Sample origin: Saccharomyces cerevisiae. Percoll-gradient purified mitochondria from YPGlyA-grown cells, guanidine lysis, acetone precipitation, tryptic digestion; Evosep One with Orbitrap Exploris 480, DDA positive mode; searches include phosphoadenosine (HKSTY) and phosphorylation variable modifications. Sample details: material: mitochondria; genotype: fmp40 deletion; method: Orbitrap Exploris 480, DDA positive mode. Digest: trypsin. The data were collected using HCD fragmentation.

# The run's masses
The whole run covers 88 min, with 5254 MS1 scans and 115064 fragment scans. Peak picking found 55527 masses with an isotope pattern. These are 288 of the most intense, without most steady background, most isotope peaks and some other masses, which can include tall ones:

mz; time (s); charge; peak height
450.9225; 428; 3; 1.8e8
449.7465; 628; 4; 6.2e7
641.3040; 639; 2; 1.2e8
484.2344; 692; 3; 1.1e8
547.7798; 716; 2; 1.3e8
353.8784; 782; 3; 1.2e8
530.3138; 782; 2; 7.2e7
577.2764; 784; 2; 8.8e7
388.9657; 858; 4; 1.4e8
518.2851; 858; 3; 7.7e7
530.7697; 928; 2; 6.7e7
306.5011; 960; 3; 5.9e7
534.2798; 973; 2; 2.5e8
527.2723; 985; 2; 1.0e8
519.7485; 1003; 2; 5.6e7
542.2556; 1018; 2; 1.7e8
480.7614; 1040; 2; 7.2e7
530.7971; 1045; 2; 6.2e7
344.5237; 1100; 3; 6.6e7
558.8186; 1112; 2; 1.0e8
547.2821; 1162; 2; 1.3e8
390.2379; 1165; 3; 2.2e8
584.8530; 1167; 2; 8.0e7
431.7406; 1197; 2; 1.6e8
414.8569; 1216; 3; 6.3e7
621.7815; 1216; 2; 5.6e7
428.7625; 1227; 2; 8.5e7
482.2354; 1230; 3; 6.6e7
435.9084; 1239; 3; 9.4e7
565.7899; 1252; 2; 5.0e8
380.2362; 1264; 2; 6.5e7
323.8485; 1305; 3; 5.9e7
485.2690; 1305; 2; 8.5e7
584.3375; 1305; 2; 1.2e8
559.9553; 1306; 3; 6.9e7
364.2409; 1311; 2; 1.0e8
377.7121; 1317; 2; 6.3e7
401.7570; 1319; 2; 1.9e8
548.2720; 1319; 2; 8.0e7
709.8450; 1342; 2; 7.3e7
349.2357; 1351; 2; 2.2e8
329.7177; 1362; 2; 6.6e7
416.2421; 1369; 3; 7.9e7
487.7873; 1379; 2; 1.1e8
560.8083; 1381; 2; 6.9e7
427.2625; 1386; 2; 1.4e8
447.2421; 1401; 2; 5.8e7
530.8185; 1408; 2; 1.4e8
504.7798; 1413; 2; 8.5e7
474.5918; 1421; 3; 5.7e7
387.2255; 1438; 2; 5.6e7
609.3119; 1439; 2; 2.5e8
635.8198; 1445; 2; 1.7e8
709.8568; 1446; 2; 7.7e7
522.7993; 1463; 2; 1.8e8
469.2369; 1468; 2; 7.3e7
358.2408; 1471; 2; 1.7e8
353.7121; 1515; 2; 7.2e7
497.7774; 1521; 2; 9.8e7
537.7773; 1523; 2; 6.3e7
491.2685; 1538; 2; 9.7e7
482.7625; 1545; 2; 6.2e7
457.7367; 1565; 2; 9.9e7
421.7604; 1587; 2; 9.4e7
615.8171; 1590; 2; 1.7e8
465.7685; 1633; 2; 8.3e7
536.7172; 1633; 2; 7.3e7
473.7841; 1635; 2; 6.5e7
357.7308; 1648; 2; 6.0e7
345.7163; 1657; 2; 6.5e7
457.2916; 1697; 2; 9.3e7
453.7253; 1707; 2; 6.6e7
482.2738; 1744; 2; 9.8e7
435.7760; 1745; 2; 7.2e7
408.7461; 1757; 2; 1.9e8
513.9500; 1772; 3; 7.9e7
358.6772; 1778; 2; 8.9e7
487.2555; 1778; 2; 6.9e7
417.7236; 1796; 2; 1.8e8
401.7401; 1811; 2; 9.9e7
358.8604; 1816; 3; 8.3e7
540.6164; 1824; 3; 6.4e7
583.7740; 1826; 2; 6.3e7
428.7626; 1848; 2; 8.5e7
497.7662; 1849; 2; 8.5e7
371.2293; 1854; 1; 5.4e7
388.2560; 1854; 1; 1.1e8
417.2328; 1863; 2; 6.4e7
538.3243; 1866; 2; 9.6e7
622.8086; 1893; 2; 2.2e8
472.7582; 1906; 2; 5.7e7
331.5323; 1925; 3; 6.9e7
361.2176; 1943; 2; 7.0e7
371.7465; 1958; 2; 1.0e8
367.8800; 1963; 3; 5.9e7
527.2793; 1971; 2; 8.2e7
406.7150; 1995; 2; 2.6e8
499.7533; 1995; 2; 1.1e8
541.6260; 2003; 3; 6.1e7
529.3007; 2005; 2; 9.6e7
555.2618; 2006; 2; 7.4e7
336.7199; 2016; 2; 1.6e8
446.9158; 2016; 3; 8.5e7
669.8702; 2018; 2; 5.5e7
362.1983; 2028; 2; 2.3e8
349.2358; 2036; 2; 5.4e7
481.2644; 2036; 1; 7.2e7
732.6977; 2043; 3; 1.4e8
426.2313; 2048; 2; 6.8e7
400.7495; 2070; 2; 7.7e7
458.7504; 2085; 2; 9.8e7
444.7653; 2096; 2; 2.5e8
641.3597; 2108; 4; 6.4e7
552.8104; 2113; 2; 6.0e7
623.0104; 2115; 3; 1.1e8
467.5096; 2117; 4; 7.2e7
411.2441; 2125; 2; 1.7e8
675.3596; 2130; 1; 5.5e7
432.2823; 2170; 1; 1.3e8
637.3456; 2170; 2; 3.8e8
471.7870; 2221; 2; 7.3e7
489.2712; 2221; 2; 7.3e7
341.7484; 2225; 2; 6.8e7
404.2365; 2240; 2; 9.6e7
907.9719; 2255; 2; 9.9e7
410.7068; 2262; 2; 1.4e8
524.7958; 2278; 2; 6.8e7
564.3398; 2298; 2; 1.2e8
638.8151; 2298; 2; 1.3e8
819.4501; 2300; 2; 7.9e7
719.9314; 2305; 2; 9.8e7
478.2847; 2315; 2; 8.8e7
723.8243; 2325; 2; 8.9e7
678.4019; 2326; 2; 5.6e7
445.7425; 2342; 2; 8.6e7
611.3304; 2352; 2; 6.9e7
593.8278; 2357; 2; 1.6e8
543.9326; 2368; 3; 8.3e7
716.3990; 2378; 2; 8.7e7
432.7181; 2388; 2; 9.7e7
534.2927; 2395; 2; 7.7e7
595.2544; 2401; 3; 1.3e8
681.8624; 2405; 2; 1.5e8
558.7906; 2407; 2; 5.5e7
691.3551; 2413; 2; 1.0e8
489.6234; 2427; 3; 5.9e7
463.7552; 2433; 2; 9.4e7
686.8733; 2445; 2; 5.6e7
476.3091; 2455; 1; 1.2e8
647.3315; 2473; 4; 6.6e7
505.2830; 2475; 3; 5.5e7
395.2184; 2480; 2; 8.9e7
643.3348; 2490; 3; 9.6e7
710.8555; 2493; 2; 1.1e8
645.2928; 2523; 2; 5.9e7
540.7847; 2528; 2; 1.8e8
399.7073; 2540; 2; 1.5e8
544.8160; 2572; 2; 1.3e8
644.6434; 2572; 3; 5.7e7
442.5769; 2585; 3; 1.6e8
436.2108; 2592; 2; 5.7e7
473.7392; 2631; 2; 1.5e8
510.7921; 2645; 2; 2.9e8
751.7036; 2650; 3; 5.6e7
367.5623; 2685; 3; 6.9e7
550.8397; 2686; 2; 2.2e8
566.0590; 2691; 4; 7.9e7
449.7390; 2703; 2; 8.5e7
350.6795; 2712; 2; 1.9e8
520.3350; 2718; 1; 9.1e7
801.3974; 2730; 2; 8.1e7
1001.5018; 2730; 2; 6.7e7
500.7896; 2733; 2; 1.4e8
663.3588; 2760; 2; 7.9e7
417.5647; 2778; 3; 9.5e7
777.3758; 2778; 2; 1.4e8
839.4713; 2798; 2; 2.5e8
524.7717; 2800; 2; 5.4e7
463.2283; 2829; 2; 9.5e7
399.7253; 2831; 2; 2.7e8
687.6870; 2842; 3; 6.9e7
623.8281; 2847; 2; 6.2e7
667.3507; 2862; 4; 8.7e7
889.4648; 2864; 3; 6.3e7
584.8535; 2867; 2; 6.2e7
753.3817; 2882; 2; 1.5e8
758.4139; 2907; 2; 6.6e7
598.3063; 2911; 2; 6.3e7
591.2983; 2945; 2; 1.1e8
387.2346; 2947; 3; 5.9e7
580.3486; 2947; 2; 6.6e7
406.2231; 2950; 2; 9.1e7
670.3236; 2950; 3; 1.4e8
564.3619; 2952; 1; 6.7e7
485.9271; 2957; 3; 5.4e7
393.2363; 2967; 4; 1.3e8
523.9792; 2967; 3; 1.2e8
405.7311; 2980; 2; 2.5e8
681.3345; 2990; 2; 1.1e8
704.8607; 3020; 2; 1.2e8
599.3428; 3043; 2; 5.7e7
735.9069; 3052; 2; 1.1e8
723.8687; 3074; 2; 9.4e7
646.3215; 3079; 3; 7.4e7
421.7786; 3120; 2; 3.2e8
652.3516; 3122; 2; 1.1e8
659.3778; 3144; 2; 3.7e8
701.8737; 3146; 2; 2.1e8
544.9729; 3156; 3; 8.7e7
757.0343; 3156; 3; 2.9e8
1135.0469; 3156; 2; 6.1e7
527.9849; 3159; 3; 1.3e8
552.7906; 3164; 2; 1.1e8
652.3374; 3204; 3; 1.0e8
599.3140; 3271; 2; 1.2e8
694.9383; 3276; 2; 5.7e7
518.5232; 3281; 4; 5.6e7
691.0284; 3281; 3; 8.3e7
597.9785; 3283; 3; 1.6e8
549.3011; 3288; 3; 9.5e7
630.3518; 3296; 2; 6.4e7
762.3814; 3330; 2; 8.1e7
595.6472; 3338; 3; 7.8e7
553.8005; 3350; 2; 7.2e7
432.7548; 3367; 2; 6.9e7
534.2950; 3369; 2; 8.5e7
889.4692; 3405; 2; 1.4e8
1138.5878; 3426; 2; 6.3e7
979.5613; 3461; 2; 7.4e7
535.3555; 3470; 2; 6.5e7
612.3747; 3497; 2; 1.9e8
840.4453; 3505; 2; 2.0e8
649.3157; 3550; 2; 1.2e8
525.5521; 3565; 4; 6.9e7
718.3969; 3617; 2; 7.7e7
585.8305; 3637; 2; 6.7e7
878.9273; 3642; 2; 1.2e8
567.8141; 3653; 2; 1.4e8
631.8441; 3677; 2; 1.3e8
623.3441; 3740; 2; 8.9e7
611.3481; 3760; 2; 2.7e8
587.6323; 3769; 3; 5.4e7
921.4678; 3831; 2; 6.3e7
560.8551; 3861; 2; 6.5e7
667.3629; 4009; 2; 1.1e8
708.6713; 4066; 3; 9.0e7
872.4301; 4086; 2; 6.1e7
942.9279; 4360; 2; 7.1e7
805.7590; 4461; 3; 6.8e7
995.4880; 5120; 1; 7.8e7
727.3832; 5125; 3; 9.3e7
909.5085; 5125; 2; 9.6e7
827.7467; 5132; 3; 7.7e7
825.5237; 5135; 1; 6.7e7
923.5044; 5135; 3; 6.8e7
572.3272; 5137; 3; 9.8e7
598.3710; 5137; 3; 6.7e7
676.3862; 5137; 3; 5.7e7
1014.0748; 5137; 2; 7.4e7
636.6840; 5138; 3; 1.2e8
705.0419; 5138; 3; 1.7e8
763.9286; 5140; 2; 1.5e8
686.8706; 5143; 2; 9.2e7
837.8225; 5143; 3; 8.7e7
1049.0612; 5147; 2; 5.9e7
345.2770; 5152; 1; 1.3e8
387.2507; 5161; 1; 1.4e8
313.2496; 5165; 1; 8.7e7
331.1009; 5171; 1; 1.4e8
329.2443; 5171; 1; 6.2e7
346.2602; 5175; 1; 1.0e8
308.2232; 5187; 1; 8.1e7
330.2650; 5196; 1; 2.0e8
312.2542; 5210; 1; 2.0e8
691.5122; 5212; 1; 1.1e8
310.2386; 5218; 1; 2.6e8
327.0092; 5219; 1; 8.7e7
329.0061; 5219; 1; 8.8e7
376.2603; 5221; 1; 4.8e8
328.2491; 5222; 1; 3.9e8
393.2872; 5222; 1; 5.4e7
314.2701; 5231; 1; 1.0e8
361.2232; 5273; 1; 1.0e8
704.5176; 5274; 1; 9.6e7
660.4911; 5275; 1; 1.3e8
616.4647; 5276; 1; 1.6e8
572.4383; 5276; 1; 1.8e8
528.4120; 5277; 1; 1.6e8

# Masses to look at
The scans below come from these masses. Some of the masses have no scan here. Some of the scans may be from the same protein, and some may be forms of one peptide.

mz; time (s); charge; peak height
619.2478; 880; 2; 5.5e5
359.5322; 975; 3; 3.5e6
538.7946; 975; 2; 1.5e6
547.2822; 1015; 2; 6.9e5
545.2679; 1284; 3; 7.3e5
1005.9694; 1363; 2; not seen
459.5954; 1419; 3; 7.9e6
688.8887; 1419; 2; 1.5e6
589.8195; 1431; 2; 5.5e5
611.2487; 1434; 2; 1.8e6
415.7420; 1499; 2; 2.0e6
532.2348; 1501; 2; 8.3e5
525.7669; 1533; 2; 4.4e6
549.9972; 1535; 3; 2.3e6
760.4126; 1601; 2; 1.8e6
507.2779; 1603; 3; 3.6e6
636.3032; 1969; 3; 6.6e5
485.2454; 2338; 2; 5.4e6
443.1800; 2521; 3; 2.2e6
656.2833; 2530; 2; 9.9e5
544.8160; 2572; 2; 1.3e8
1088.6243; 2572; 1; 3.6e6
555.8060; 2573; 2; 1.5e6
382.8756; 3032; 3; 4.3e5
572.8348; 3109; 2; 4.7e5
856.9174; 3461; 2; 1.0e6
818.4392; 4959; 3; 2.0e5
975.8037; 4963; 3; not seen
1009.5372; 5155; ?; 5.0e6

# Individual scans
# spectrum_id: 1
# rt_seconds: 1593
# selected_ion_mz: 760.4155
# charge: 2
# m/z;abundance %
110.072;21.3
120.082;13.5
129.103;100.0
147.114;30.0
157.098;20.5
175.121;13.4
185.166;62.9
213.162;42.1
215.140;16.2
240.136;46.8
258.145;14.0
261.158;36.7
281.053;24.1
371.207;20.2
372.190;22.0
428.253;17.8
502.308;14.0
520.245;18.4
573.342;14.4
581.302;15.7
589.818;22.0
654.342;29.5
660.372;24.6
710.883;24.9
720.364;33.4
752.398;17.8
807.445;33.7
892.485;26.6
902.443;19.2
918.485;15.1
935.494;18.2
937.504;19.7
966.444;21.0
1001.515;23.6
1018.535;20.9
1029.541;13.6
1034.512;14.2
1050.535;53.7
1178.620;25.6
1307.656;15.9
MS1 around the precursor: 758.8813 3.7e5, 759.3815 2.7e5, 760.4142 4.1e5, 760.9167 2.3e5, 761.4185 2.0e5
Candidate: VLEKDQFSALQNK, probability 99%
Protein: Uncharacterized mitochondrial outer membrane protein YPR098C (YPR098C, Q06089)
Peak assignments:
| m/z | ion |
|---|---|
| 120.082 | F immonium |
| 129.103 | y1-H2O |
| 147.114 | y1 |
| 185.166 | a2 |
| 213.162 | b2 |
| 261.158 | y2 |
| 371.207 | y3-H2O |
| 372.190 | y3-NH3 |
| 502.308 | y4 |
| 573.342 | y5 |
| 581.302 | y10-NH3 2+ |
| 589.818 | y10 2+ |
| 654.342 | y11 2+ |
| 660.372 | y6 |
| 710.883 | y12 2+ |
| 807.445 | y7 |
| 918.485 | y8-NH3 |
| 935.494 | y8 |
| 1001.515 | b9-NH3 |
| 1018.535 | b9 |
| 1050.535 | y9 |
| 1178.620 | y10 |
| 1307.656 | y11 |

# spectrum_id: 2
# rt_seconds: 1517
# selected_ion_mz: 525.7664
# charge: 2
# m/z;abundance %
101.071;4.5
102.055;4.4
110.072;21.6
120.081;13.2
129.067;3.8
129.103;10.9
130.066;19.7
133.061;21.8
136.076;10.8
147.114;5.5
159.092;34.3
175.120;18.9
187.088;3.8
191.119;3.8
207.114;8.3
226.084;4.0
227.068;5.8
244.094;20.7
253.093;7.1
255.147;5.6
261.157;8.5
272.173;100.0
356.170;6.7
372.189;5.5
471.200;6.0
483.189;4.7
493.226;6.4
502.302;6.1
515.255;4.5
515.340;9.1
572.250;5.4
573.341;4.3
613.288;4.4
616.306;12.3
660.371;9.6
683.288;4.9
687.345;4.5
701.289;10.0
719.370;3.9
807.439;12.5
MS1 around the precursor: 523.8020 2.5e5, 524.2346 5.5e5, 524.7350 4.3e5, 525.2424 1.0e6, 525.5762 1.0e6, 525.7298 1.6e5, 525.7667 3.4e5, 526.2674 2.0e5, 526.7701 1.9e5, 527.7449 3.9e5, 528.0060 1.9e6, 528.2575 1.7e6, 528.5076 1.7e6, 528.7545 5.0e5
Against scan 1, the neutral mass is about 469.30 Da lighter. Shared peaks include scan 1's y1, y2, y4, y5, y6 and y7.
Candidate: DQFSALQNK, probability 99%
Protein: Uncharacterized mitochondrial outer membrane protein YPR098C (YPR098C, Q06089)
Peak assignments:
| m/z | ion |
|---|---|
| 101.071 | Q immonium |
| 120.081 | F immonium |
| 129.103 | y1-H2O |
| 147.114 | y1 |
| 226.084 | b2-H2O |
| 227.068 | b2-NH3 |
| 244.094 | b2 |
| 261.157 | y2 |
| 372.189 | y3-NH3 |
| 502.302 | y4 |
| 573.341 | y5 |
| 660.371 | y6 |
| 807.439 | y7 |

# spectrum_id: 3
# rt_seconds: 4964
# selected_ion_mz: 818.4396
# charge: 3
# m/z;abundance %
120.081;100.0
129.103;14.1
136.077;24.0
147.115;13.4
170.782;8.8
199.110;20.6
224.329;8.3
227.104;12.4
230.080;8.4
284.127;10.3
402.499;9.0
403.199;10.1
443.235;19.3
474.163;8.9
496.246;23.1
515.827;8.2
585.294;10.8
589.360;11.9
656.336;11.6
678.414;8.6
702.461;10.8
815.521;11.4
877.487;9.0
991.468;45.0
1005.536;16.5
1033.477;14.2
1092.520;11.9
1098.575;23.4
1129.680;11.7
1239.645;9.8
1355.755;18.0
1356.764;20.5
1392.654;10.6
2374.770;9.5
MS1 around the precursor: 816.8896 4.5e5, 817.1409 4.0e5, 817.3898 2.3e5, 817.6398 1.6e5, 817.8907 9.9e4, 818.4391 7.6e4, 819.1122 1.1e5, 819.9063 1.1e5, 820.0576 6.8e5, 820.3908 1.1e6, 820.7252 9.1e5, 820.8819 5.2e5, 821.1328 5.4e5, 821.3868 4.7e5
Candidate: [-17.0265]-QAFLADQNKVPENEAILLDTLK, probability 60% or anything else, probability 40%
Protein: Saccharolysin (PRD1, P25375), if the peptide is right
Peak assignments:
| m/z | ion |
|---|---|
| 120.081 | F immonium |
| 129.103 | y1-H2O |
| 147.115 | y1 |
| 443.235 | b4 |
| 589.360 | y5 |
| 702.461 | y6 |
| 815.521 | y7 |
| 1098.575 | b10 |
| 1129.680 | y10 |
| 1355.755 | y12 |
| 1356.764 | y12 iso1 |

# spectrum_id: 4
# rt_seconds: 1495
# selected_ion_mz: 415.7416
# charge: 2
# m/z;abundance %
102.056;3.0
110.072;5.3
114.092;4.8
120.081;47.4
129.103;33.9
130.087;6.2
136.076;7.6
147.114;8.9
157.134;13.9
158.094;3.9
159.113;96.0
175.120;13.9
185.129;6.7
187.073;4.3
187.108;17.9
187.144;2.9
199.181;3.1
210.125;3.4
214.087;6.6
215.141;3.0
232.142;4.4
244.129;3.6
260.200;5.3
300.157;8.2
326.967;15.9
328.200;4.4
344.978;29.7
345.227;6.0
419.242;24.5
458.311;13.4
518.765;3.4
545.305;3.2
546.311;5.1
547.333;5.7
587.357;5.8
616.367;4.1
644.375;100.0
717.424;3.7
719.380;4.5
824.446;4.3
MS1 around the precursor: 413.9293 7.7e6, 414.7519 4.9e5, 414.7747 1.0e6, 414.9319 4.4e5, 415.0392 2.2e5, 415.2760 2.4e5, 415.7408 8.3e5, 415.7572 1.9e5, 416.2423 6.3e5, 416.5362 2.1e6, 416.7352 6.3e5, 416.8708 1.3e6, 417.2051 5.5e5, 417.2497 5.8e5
Candidate: VSGLDIAR, probability 75% or anything else, probability 25%
Protein: Protein SBE22 (SBE22, P38814), if the peptide is right
Peak assignments:
| m/z | ion |
|---|---|
| 157.134 | int(IA-CO) |
| 158.094 | y1-NH3 |
| 159.113 | a2 |
| 175.120 | y1 |
| 185.129 | int(IA) |
| 187.108 | b2 |
| 244.129 | b3 |
| 300.157 | int(DIA) |
| 587.357 | y5 |
| 644.375 | y6 |

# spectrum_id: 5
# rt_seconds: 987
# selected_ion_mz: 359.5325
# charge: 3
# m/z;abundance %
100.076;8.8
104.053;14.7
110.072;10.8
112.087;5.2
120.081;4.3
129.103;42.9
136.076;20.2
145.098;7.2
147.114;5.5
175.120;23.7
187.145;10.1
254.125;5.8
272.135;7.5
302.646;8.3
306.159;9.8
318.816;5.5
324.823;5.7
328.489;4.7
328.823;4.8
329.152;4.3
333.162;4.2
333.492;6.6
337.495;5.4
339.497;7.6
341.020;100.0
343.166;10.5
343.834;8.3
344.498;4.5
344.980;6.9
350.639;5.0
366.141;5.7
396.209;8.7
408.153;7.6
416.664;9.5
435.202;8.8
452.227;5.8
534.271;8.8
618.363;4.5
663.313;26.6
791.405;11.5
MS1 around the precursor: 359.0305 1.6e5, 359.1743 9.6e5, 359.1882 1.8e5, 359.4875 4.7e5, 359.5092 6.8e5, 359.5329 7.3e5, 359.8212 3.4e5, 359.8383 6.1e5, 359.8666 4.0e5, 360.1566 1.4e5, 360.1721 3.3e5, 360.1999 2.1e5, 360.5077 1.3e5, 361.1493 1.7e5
Candidate: ATLKEVEMR, probability 99%
Protein: ATP synthase subunit gamma, mitochondrial (ATP3, P38077)
Peak assignments:
| m/z | ion |
|---|---|
| 104.053 | M immonium |
| 112.087 | R-NH3 immonium |
| 145.098 | a2 |
| 175.120 | y1 |
| 306.159 | y2 |
| 396.209 | y6 2+ |
| 435.202 | y3 |
| 534.271 | y4 |
| 663.313 | y5 |
| 791.405 | y6 |

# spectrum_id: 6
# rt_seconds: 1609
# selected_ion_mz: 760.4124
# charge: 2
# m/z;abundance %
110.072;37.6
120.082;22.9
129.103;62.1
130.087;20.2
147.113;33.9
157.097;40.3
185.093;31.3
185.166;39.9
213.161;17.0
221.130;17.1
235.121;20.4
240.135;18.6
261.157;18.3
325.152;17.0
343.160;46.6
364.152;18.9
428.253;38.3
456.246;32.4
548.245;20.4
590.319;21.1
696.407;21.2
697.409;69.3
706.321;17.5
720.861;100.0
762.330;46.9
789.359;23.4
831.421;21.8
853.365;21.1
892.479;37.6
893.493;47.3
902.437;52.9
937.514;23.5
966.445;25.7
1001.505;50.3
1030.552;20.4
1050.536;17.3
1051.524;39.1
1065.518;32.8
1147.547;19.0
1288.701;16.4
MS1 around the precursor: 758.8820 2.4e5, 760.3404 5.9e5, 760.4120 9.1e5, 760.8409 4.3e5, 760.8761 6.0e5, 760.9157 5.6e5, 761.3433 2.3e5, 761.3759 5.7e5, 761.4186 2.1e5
The same precursor as scan 1 and at about the same time. Shared peaks include scan 1's b2, y1, y2 and y9.
Candidate: VLEKDQFSALQNK, probability 90%
Protein: Uncharacterized mitochondrial outer membrane protein YPR098C (YPR098C, Q06089)
Peak assignments:
| m/z | ion |
|---|---|
| 120.082 | F immonium |
| 129.103 | y1-H2O |
| 130.087 | y1-NH3 |
| 147.113 | y1 |
| 185.166 | a2 |
| 213.161 | b2 |
| 261.157 | y2 |
| 1001.505 | b9-NH3 |
| 1050.536 | y9 |
Looks chimeric with: SPTGIVLM[+15.9949]NM[+15.9949]GGPSK (2+, m/z 760.88): b2 185.093, b4 343.160, b5 456.246, y7 706.321, y9 966.445

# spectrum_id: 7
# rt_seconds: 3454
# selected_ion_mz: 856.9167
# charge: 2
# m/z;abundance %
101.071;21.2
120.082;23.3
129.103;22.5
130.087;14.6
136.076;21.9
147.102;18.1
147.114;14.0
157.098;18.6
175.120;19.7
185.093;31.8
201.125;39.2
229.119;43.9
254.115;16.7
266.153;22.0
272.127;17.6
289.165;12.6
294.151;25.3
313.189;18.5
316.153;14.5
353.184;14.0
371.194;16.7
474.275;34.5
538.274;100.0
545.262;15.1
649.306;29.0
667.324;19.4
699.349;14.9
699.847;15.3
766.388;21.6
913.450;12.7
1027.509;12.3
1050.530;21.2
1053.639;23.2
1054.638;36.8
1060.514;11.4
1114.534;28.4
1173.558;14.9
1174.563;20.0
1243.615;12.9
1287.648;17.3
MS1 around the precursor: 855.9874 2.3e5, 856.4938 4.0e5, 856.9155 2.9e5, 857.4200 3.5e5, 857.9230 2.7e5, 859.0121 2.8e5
Candidate: VESPSVSNFVEPFM[+15.9949]K, probability 99%
Protein: Saccharolysin (PRD1, P25375)
Peak assignments:
| m/z | ion |
|---|---|
| 120.082 | F immonium |
| 129.103 | y1-H2O |
| 130.087 | y1-NH3 |
| 147.114 | y1 |
| 157.098 | int(SP-CO) |
| 185.093 | int(SP) |
| 201.125 | a2 |
| 229.119 | b2 |
| 254.115 | int(SPS-H2O) |
| 272.127 | int(SPS) |
| 294.151 | y2 |
| 316.153 | b3 |
| 371.194 | int(SPSV) |
| 474.275 | y4-CH4SO |
| 538.274 | y4 |
| 649.306 | y5-H2O |
| 667.324 | y5 |
| 699.349 | y12 2+ |
| 699.847 | y12 2+ iso1 |
| 766.388 | y6 |
| 913.450 | y7 |
| 1027.509 | y8 |
| 1050.530 | y9-CH4SO |
| 1114.534 | y9 |

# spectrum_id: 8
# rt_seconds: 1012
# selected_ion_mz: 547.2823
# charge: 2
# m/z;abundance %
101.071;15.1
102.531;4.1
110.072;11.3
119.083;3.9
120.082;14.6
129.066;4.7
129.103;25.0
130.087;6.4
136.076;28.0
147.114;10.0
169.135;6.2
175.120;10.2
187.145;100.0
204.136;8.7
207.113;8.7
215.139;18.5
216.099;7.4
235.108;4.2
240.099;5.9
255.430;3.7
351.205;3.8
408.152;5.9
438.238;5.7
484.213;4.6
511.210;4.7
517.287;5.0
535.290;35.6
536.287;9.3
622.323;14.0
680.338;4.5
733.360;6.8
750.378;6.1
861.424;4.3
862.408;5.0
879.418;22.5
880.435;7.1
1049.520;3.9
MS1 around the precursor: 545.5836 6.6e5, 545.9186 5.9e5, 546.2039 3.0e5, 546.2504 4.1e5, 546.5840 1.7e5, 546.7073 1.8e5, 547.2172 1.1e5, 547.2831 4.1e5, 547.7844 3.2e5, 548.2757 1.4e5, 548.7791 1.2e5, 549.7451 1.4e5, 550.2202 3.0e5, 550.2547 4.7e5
Candidate: TIEQSPSFGK, probability 99%
Protein: ATP synthase subunit gamma, mitochondrial (ATP3, P38077)
Peak assignments:
| m/z | ion |
|---|---|
| 101.071 | Q immonium |
| 120.082 | F immonium |
| 129.103 | y1-H2O |
| 130.087 | y1-NH3 |
| 147.114 | y1 |
| 187.145 | a2 |
| 204.136 | y2 |
| 207.113 | int(SF-CO) |
| 215.139 | b2 |
| 216.099 | int(QS) |
| 235.108 | int(SF) |
| 351.205 | y3 |
| 438.238 | y4 |
| 517.287 | y5-H2O |
| 535.290 | y5 |
| 622.323 | y6 |
| 733.360 | y7-NH3 |
| 750.378 | y7 |
| 861.424 | y8-H2O |
| 862.408 | y8-NH3 |
| 879.418 | y8 |

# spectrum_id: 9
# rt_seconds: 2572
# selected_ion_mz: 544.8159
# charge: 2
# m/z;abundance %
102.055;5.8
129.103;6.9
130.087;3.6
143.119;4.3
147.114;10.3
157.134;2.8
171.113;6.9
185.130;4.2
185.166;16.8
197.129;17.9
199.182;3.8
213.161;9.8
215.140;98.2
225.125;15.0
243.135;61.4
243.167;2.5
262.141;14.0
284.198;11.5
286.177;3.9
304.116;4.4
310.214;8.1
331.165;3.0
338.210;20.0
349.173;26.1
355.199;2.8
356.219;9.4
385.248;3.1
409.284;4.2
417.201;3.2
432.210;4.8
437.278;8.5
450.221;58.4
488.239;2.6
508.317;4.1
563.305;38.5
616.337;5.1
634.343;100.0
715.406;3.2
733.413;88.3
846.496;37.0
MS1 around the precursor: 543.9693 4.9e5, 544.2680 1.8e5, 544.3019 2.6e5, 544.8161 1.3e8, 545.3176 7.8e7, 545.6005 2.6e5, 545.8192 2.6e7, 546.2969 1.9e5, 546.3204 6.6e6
Candidate: ELIVAITSDK, probability 99%
Protein: ATP synthase subunit gamma, mitochondrial (ATP3, P38077)
Peak assignments:
| m/z | ion |
|---|---|
| 102.055 | a1 |
| 129.103 | y1-H2O |
| 130.087 | y1-NH3 |
| 143.119 | int(VA-CO) |
| 147.114 | y1 |
| 157.134 | int(AI-CO) |
| 171.113 | int(VA) |
| 185.130 | int(AI) |
| 185.166 | int(IV-CO) |
| 213.161 | int(IV) |
| 215.140 | a2 |
| 225.125 | b2-H2O |
| 243.135 | b2 |
| 262.141 | y2 |
| 284.198 | int(IVA) |
| 286.177 | int(AIT) |
| 304.116 | int(TSD) |
| 331.165 | y3-H2O |
| 338.210 | b3-H2O |
| 349.173 | y3 |
| 356.219 | b3 |
| 385.248 | int(VAIT) |
| 417.201 | int(ITSD) |
| 432.210 | y4-H2O |
| 437.278 | b4-H2O |
| 450.221 | y4 |
| 508.317 | b5-H2O |
| 563.305 | y5 |
| 616.337 | y6-H2O |
| 634.343 | y6 |
| 715.406 | y7-H2O |
| 733.413 | y7 |
| 846.496 | y8 |

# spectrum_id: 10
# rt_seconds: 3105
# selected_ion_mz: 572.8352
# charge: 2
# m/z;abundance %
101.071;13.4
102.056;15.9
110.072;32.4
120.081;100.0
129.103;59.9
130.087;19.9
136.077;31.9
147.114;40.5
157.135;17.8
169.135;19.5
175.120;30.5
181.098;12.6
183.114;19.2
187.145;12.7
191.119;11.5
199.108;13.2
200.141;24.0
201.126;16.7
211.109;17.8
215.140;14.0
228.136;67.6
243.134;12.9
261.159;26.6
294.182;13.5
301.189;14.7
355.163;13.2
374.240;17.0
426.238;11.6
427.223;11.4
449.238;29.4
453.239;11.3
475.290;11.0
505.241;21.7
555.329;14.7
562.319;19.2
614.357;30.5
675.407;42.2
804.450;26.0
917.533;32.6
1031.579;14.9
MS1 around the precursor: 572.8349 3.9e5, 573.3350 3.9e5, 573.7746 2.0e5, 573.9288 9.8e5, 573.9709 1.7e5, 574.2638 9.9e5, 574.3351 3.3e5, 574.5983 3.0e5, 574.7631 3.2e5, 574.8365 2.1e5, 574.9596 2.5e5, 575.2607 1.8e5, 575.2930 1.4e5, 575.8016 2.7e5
Candidate: INLELLSNTK, probability 99%
Protein: Increased recombination centers protein 19 (IRC19, Q07843)
Peak assignments:
| m/z | ion |
|---|---|
| 102.056 | E immonium |
| 129.103 | y1-H2O |
| 130.087 | y1-NH3 |
| 147.114 | y1 |
| 200.141 | a2 |
| 211.109 | b2-NH3 |
| 228.136 | b2 |
| 449.238 | y4 |
| 453.239 | b4-NH3 |
| 562.319 | y5 |
| 675.407 | y6 |
| 804.450 | y7 |
| 917.533 | y8 |
| 1031.579 | y9 |

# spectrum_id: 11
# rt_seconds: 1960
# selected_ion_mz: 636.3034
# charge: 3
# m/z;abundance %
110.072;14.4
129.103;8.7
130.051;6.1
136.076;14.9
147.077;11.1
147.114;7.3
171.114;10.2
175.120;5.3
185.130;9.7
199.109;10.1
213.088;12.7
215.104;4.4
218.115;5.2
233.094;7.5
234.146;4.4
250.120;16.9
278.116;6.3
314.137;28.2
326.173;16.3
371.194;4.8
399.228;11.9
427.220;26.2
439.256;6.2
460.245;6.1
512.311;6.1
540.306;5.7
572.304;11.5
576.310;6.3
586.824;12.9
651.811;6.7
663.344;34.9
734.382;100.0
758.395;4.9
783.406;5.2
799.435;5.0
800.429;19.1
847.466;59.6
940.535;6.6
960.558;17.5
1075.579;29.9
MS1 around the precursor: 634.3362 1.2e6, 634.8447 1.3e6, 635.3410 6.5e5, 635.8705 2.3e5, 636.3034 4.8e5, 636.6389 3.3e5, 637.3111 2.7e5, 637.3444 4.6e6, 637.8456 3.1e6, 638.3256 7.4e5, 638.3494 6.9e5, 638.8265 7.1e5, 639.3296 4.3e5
Candidate: NYDVLVDEHSTPSVGM[+15.9949]K, probability 60% or anything else, probability 40%
Protein: Protein MSS18 (MSS18, P08593), if the peptide is right
Peak assignments:
| m/z | ion |
|---|---|
| 110.072 | H immonium |
| 129.103 | y1-H2O |
| 136.076 | Y immonium |
| 147.114 | y1 |
| 250.120 | a2 |
| 278.116 | b2 |
| 651.811 | y12 2+ |

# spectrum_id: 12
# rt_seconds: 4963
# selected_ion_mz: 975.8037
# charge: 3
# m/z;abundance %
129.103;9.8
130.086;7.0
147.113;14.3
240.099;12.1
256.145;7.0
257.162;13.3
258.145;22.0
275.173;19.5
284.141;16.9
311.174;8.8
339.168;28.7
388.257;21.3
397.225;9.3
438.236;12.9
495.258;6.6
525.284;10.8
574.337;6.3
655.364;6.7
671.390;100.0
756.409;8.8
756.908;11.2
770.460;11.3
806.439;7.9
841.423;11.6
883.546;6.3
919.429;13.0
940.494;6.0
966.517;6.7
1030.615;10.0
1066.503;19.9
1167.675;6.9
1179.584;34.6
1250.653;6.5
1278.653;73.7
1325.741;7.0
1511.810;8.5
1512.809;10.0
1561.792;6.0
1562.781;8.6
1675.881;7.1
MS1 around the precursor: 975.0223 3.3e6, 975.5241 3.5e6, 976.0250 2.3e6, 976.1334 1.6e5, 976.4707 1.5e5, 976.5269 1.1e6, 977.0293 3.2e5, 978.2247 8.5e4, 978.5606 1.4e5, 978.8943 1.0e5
Candidate: GADGNGMRSASNNTIVEATTDGSKMALQK via the M+1 peak, probability 45% or GADGN[+0.9840]GMRSASNNTIVEATTDGSKMALQK, probability 10% or anything else, probability 45%
Protein: Protein SBE22 (SBE22, P38814), if the peptide is right
Peak assignments, taking the likeliest candidate:
| m/z | ion |
|---|---|
| 129.103 | y1-H2O |
| 130.086 | y1-NH3 |
| 147.113 | y1 |
| 257.162 | y2-H2O |
| 258.145 | y2-NH3 |
| 275.173 | y2 |
| 388.257 | y3 |
| 1250.653 | y12 |

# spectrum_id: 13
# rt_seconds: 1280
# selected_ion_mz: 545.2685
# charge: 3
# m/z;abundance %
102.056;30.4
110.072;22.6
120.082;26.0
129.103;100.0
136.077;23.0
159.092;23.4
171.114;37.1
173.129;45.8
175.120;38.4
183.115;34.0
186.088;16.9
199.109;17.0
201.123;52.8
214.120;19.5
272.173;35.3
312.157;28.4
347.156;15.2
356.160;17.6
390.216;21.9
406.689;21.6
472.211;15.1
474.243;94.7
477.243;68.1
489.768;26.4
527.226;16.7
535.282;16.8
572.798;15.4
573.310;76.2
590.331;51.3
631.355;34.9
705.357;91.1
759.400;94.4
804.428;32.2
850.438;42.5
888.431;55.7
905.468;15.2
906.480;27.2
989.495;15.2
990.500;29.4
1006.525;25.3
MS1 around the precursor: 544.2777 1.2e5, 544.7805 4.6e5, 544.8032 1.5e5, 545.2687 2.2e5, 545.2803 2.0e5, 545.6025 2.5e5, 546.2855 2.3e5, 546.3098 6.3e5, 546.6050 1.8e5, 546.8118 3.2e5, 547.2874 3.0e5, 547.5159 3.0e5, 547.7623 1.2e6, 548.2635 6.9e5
Candidate: TPEYHTTVDLSQSR, probability 99%
Protein: Holocytochrome-c1 synthase (CYT2, Q00873)
Peak assignments:
| m/z | ion |
|---|---|
| 102.056 | E immonium |
| 110.072 | H immonium |
| 136.077 | Y immonium |
| 171.114 | a2 |
| 173.129 | int(TV-CO) |
| 175.120 | y1 |
| 183.115 | int(TV-H2O) |
| 199.109 | b2 |
| 201.123 | int(TV) |
| 356.160 | b6-H2O 2+ |
| 390.216 | y3 |
| 406.689 | b7-H2O 2+ |
| 477.243 | y4 |
| 527.226 | int(PEYH) |
| 573.310 | y5-NH3 |
| 590.331 | y5 |
| 705.357 | y6 |
| 804.428 | y7 |
| 888.431 | y8-NH3 |
| 905.468 | y8 |
| 989.495 | y9-NH3 |
| 1006.525 | y9 |

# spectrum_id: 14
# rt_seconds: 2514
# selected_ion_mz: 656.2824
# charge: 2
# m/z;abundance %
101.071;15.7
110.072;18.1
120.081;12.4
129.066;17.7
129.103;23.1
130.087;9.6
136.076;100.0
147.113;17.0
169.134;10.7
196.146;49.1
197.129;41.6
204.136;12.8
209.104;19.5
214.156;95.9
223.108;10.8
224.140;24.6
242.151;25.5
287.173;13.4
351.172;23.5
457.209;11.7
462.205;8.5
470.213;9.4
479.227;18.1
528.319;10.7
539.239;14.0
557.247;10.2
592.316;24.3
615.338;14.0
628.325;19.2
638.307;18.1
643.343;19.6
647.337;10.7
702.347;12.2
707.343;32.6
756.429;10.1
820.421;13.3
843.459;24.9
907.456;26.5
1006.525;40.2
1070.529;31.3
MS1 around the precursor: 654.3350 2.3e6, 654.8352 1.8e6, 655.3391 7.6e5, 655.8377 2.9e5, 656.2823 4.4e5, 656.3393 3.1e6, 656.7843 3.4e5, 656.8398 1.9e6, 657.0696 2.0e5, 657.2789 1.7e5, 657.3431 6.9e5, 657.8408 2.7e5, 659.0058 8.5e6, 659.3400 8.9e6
Candidate: no confident match

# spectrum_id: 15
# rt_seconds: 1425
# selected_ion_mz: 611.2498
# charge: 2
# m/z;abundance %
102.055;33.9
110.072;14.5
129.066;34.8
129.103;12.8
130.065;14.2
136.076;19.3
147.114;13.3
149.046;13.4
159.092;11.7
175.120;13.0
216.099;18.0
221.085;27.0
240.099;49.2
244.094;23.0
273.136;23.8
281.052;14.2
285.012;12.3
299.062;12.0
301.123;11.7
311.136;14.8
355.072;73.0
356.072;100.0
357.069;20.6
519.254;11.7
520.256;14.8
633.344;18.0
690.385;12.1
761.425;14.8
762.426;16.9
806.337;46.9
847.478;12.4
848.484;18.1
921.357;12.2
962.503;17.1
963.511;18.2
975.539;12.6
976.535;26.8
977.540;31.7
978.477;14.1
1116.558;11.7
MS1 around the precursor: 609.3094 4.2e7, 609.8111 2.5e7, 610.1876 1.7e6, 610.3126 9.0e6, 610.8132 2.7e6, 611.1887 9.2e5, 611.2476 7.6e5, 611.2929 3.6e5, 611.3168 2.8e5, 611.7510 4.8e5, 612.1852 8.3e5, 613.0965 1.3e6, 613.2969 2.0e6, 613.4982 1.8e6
Candidate: NWDPNSDDMK, probability 90%
Protein: Holocytochrome-c1 synthase (CYT2, Q00873)
Peak assignments:
| m/z | ion |
|---|---|
| 129.103 | y1-H2O |
| 147.114 | y1 |
| 159.092 | W immonium |
| 273.136 | a2 |
| 806.337 | y7 |
| 921.357 | y8 |

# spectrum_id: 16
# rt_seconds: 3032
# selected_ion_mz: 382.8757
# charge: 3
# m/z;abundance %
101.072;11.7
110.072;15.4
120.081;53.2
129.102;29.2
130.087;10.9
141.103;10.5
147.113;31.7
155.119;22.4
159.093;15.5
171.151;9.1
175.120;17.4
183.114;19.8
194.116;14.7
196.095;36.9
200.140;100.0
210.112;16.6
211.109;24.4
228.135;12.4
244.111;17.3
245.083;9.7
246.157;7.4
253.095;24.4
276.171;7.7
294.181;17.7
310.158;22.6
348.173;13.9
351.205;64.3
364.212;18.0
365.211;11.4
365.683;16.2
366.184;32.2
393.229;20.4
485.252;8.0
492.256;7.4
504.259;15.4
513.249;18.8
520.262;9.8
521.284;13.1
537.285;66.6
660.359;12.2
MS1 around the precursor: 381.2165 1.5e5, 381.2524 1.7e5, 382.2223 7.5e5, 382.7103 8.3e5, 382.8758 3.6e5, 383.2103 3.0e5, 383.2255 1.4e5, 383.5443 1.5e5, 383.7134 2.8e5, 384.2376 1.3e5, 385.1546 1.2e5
Candidate: HDIFLQFAR, probability 99%
Protein: Saccharolysin (PRD1, P25375)
Peak assignments:
| m/z | ion |
|---|---|
| 101.072 | Q immonium |
| 110.072 | H immonium |
| 120.081 | F immonium |
| 175.120 | y1 |
| 246.157 | y2 |
| 253.095 | b2 |
| 348.173 | b3-H2O |
| 366.184 | b3 |
| 393.229 | y3 |
| 485.252 | a4 |
| 504.259 | y4-NH3 |
| 513.249 | b4 |
| 521.284 | y4 |

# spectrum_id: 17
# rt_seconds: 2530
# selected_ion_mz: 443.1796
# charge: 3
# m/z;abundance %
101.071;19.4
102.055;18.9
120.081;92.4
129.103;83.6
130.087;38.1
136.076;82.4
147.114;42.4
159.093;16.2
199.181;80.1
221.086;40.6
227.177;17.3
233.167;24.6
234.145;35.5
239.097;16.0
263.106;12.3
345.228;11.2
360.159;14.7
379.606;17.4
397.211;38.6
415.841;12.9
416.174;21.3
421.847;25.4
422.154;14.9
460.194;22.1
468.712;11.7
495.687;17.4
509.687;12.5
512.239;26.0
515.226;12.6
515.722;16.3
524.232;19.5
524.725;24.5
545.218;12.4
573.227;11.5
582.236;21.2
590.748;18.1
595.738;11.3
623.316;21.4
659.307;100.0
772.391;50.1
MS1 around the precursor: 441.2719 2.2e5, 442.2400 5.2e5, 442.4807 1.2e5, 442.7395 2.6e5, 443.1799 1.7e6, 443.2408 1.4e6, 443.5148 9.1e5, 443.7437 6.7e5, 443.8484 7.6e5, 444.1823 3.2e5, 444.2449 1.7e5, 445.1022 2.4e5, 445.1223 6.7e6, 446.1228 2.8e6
Candidate: unidentified

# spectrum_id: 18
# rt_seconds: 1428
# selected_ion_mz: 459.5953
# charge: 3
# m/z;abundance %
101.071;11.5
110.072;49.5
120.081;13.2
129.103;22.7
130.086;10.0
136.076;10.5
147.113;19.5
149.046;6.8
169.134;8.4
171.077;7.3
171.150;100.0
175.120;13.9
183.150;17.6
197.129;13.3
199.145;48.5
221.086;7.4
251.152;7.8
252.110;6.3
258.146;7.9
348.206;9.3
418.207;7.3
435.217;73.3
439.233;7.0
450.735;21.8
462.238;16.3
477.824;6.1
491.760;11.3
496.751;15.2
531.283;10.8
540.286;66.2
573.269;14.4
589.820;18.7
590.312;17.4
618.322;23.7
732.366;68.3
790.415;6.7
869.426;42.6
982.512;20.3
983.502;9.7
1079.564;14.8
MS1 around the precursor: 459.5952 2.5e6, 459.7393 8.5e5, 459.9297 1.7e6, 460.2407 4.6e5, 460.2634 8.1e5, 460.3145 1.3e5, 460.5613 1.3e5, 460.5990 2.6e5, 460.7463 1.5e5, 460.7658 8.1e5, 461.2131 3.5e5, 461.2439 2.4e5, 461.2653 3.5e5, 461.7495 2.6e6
Candidate: VVVPLHNSINER, probability 99%
Protein: Holocytochrome-c1 synthase (CYT2, Q00873)
Peak assignments:
| m/z | ion |
|---|---|
| 110.072 | H immonium |
| 169.134 | int(VP-CO) |
| 171.150 | a2 |
| 175.120 | y1 |
| 197.129 | int(VP) |
| 199.145 | b2 |
| 251.152 | int(LH) |
| 252.110 | int(HN) |
| 348.206 | int(PLH) |
| 418.207 | y3 |
| 435.217 | y7 2+ |
| 491.760 | y8 2+ |
| 540.286 | y9 2+ |
| 589.820 | y10 2+ |
| 618.322 | y5 |
| 732.366 | y6 |
| 869.426 | y7 |
| 982.512 | y8 |
| 1079.564 | y9 |

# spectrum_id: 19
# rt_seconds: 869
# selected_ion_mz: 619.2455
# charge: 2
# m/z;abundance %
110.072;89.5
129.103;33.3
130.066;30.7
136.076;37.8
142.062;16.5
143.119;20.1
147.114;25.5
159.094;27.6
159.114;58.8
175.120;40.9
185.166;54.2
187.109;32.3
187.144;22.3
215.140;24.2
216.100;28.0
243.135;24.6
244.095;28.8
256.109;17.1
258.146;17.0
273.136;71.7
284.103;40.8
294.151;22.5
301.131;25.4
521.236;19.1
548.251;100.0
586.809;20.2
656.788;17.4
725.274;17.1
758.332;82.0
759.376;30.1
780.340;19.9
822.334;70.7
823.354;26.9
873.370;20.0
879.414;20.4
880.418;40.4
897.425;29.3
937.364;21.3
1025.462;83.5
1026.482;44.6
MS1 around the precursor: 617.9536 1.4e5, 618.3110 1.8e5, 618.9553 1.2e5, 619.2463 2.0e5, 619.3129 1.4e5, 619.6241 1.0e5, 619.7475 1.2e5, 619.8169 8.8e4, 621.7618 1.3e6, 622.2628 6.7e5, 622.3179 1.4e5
Compared with scan 15, the neutral mass is about 15.99 Da heavier. Shared peaks include that scan's y1. Moved by the same mass: scan 15's y7 to 822.334, y8 to 937.364.
Candidate: NWDPNSDDM[+15.9949]K, probability 99%
Protein: Holocytochrome-c1 synthase (CYT2, Q00873)
Peak assignments:
| m/z | ion |
|---|---|
| 129.103 | y1-H2O |
| 147.114 | y1 |
| 159.094 | W immonium |
| 273.136 | a2 |
| 284.103 | b2-NH3 |
| 294.151 | y2 |
| 301.131 | b2 |
| 725.274 | y6 |
| 758.332 | y7-CH4SO |
| 822.334 | y7 |
| 873.370 | y8-CH4SO |
| 937.364 | y8 |

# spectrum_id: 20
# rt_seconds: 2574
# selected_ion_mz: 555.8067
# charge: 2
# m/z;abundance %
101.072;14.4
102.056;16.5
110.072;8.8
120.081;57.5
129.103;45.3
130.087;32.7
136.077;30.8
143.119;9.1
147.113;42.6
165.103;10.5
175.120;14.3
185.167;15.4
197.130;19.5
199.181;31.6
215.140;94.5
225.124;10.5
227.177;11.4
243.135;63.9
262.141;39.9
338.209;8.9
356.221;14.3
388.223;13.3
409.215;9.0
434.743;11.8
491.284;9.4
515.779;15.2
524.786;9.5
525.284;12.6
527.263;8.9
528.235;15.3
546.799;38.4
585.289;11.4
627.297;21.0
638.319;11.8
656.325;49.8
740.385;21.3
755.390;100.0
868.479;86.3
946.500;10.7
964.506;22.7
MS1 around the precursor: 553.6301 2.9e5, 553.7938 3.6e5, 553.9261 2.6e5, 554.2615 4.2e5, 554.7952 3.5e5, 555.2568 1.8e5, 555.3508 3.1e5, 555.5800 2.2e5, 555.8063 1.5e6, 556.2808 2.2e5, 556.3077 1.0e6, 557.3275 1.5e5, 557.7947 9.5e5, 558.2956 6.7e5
Relative to scan 9, this peptide measures about 21.98 Da heavier. Shared peaks include scan 9's b2, b3 and y1. Shifted by that mass: scan 9's y5 to 585.289, y6 to 656.325, y7 to 755.390, y8 to 868.479.
Candidate: ELIVAITSDK + a sodium ion in place of a proton (+21.982 Da) (site open), probability 90%
Protein: ATP synthase subunit gamma, mitochondrial (ATP3, P38077)
Peak assignments:
| m/z | ion |
|---|---|
| 102.056 | a1 |
| 129.103 | y1-H2O |
| 130.087 | y1-NH3 |
| 147.113 | y1 |
| 199.181 | int(LI-CO) |
| 215.140 | a2 |
| 225.124 | b2-H2O |
| 227.177 | int(LI) |
| 243.135 | b2 |
| 338.209 | b3-H2O |
| 356.221 | b3 |
| 434.743 | y8 2+ |
| 491.284 | y9 2+ |
| 546.799 | prec-H2O 2+ |
| 585.289 | y5 |
| 638.319 | y6-H2O |
| 656.325 | y6 |
| 755.390 | y7 |
| 868.479 | y8 |
| 946.500 | b9-H2O |
| 964.506 | b9 |

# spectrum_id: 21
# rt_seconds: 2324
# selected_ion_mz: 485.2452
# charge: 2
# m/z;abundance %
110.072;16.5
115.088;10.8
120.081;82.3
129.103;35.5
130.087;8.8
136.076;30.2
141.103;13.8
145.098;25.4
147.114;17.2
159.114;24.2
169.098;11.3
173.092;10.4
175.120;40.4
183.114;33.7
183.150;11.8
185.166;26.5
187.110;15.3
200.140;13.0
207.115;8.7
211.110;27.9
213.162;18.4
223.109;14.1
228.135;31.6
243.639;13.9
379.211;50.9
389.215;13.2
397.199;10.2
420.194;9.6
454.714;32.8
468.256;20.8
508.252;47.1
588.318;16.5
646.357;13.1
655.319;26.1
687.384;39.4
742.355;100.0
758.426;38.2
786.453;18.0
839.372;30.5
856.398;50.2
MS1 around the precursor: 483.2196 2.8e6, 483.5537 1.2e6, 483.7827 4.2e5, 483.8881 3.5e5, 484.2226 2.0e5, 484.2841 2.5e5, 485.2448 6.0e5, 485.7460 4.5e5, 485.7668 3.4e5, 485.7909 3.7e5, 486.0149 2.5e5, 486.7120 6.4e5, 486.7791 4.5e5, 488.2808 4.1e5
Candidate: LNSFEGFR, probability 99%
Protein: Holocytochrome-c1 synthase (CYT2, Q00873)
Peak assignments:
| m/z | ion |
|---|---|
| 120.081 | F immonium |
| 175.120 | y1 |
| 200.140 | a2 |
| 211.110 | b2-NH3 |
| 228.135 | b2 |
| 379.211 | y3 |
| 420.194 | y7-NH3 2+ |
| 508.252 | y4 |
| 655.319 | y5 |
| 742.355 | y6 |
| 839.372 | y7-NH3 |
| 856.398 | y7 |

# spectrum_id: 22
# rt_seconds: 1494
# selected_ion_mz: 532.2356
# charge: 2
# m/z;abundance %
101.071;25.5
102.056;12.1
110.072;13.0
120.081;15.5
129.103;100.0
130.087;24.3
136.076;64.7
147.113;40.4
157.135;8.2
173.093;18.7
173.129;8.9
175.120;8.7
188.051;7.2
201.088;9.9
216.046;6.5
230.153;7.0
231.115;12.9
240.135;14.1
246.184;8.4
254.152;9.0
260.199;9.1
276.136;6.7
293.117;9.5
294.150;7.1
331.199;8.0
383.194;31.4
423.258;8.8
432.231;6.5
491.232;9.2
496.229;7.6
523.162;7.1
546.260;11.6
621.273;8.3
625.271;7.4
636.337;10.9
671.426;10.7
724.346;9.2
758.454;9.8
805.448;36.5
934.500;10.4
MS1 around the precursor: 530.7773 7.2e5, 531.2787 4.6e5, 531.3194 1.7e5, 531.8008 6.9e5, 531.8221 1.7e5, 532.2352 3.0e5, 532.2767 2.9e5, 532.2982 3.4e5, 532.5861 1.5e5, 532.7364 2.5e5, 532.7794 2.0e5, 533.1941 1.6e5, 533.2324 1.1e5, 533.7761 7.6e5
Candidate: QFYEAMM[+15.9949]K, probability 95%
Protein: Holocytochrome-c1 synthase (CYT2, Q00873)
Peak assignments:
| m/z | ion |
|---|---|
| 101.071 | a1 |
| 102.056 | E immonium |
| 120.081 | F immonium |
| 129.103 | y1-H2O |
| 130.087 | y1-NH3 |
| 136.076 | Y immonium |
| 147.113 | y1 |
| 230.153 | y2-CH4SO |
| 276.136 | b2 |
| 294.150 | y2 |
| 432.231 | y4-CH4SO |
| 496.229 | y4 |
| 621.273 | b5-H2O |
| 625.271 | y5 |

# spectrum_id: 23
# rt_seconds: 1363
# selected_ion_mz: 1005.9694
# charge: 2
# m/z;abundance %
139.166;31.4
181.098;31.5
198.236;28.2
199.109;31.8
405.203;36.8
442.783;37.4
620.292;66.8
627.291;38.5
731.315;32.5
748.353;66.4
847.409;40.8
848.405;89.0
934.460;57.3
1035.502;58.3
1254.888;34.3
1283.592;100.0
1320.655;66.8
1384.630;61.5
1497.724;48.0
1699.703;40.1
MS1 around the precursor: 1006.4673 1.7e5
Candidate: GEEPTLTTM[+15.9949]TSVQTNEEK, probability 99%
Protein: Protein MSS18 (MSS18, P08593)
Peak assignments:
| m/z | ion |
|---|---|
| 181.098 | int(PT-H2O) |
| 199.109 | int(PT) |
| 405.203 | y3 |
| 620.292 | y5 |
| 627.291 | b6 |
| 731.315 | y6-NH3 |
| 748.353 | y6 |
| 847.409 | y7 |
| 848.405 | y15 2+ |
| 934.460 | y8 |
| 1035.502 | y9 |
| 1283.592 | y11 |
| 1384.630 | y12 |
| 1497.724 | y13 |

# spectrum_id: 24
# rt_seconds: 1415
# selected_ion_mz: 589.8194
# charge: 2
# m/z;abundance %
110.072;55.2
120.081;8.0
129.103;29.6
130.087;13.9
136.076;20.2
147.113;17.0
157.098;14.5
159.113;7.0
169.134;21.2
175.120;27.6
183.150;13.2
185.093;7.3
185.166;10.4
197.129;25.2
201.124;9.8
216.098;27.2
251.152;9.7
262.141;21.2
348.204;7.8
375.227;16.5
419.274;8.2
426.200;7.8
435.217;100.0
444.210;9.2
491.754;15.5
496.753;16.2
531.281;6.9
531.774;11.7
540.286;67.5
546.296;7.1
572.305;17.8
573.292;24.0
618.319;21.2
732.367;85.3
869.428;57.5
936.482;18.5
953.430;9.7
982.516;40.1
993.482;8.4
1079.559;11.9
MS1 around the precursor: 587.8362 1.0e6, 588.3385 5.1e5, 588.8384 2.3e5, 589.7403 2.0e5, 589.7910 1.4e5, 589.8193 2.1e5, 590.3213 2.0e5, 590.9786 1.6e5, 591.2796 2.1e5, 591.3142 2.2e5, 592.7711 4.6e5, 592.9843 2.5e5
Against scan 18, the neutral mass is about 198.14 Da lighter. The peaks in common include that scan's y5, y6, y7, y7 2+, y8, y8 2+, y9 and y9 2+.
Candidate: VPLHNSINER, probability 99%
Protein: Holocytochrome-c1 synthase (CYT2, Q00873)
Peak assignments:
| m/z | ion |
|---|---|
| 110.072 | H immonium |
| 169.134 | a2 |
| 175.120 | y1 |
| 197.129 | b2 |
| 201.124 | int(SI) |
| 251.152 | int(LH) |
| 348.204 | int(PLH) |
| 435.217 | y7 2+ |
| 444.210 | int(SINE) |
| 491.754 | y8 2+ |
| 531.281 | y4 |
| 531.774 | y9-NH3 2+ |
| 540.286 | y9 2+ |
| 618.319 | y5 |
| 732.367 | y6 |
| 869.428 | y7 |
| 982.516 | y8 |
| 1079.559 | y9 |

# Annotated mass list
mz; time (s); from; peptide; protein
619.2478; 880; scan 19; NWDPNSDDM[+15.9949]K; CYT2
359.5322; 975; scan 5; ATLKEVEMR; ATP3
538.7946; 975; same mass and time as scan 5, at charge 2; ATLKEVEMR; ATP3
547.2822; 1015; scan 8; TIEQSPSFGK; ATP3
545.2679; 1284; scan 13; TPEYHTTVDLSQSR; CYT2
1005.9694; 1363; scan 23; GEEPTLTTM[+15.9949]TSVQTNEEK; MSS18
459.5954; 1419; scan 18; VVVPLHNSINER; CYT2
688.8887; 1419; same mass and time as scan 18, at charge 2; VVVPLHNSINER; CYT2
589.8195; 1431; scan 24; VPLHNSINER; CYT2
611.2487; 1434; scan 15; NWDPNSDDMK; CYT2
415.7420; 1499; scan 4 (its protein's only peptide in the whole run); VSGLDIAR (uncertain); SBE22, if the peptide is right (rests on one peptide)
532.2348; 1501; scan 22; QFYEAMM[+15.9949]K; CYT2
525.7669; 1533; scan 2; DQFSALQNK; YPR098C
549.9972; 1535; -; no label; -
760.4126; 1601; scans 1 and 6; VLEKDQFSALQNK; YPR098C
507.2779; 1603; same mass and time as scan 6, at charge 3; VLEKDQFSALQNK; YPR098C
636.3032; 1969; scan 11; NYDVLVDEHSTPSVGM[+15.9949]K (uncertain); MSS18, if the peptide is right
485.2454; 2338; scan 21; LNSFEGFR; CYT2
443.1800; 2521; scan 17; no label; -
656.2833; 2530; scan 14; no label; -
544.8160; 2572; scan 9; ELIVAITSDK; ATP3
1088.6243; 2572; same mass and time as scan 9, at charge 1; ELIVAITSDK; ATP3
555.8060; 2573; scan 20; ELIVAITSDK and a sodium ion in place of a proton (+21.982 Da), position not fixed by the fragments; ATP3
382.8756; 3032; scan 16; HDIFLQFAR; PRD1
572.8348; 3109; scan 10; INLELLSNTK; IRC19
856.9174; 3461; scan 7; VESPSVSNFVEPFM[+15.9949]K; PRD1
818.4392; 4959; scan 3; [-17.0265]-QAFLADQNKVPENEAILLDTLK (uncertain); PRD1, if the peptide is right
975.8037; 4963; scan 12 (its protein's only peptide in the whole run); GADGNGMRSASNNTIVEATTDGSKMALQK via the M+1 peak (only a guess); SBE22, if the peptide is right (rests on one peptide)
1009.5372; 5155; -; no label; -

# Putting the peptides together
- Scans 1, 2 and 6: 2 peptides of Uncharacterized mitochondrial outer membrane protein YPR098C (YPR098C, Q06089). These scans cover residues 34-46 of its 161 residues.
- Scans 5, 8, 9 and 20: 3 peptides of ATP synthase subunit gamma, mitochondrial (ATP3, P38077). These scans cover residues 34-42, 105-114 and 220-229 of its 311 residues.
- Scans 7 and 16: 2 peptides of Saccharolysin (PRD1, P25375). These scans cover residues 71-85 and 131-139 of its 712 residues. Scan 3 may belong here too.
- Scans 13, 15, 18, 19, 21, 22 and 24: 6 peptides of Holocytochrome-c1 synthase (CYT2, Q00873). These scans cover residues 51-64, 85-92, 94-115 and 208-215 of its 224 residues.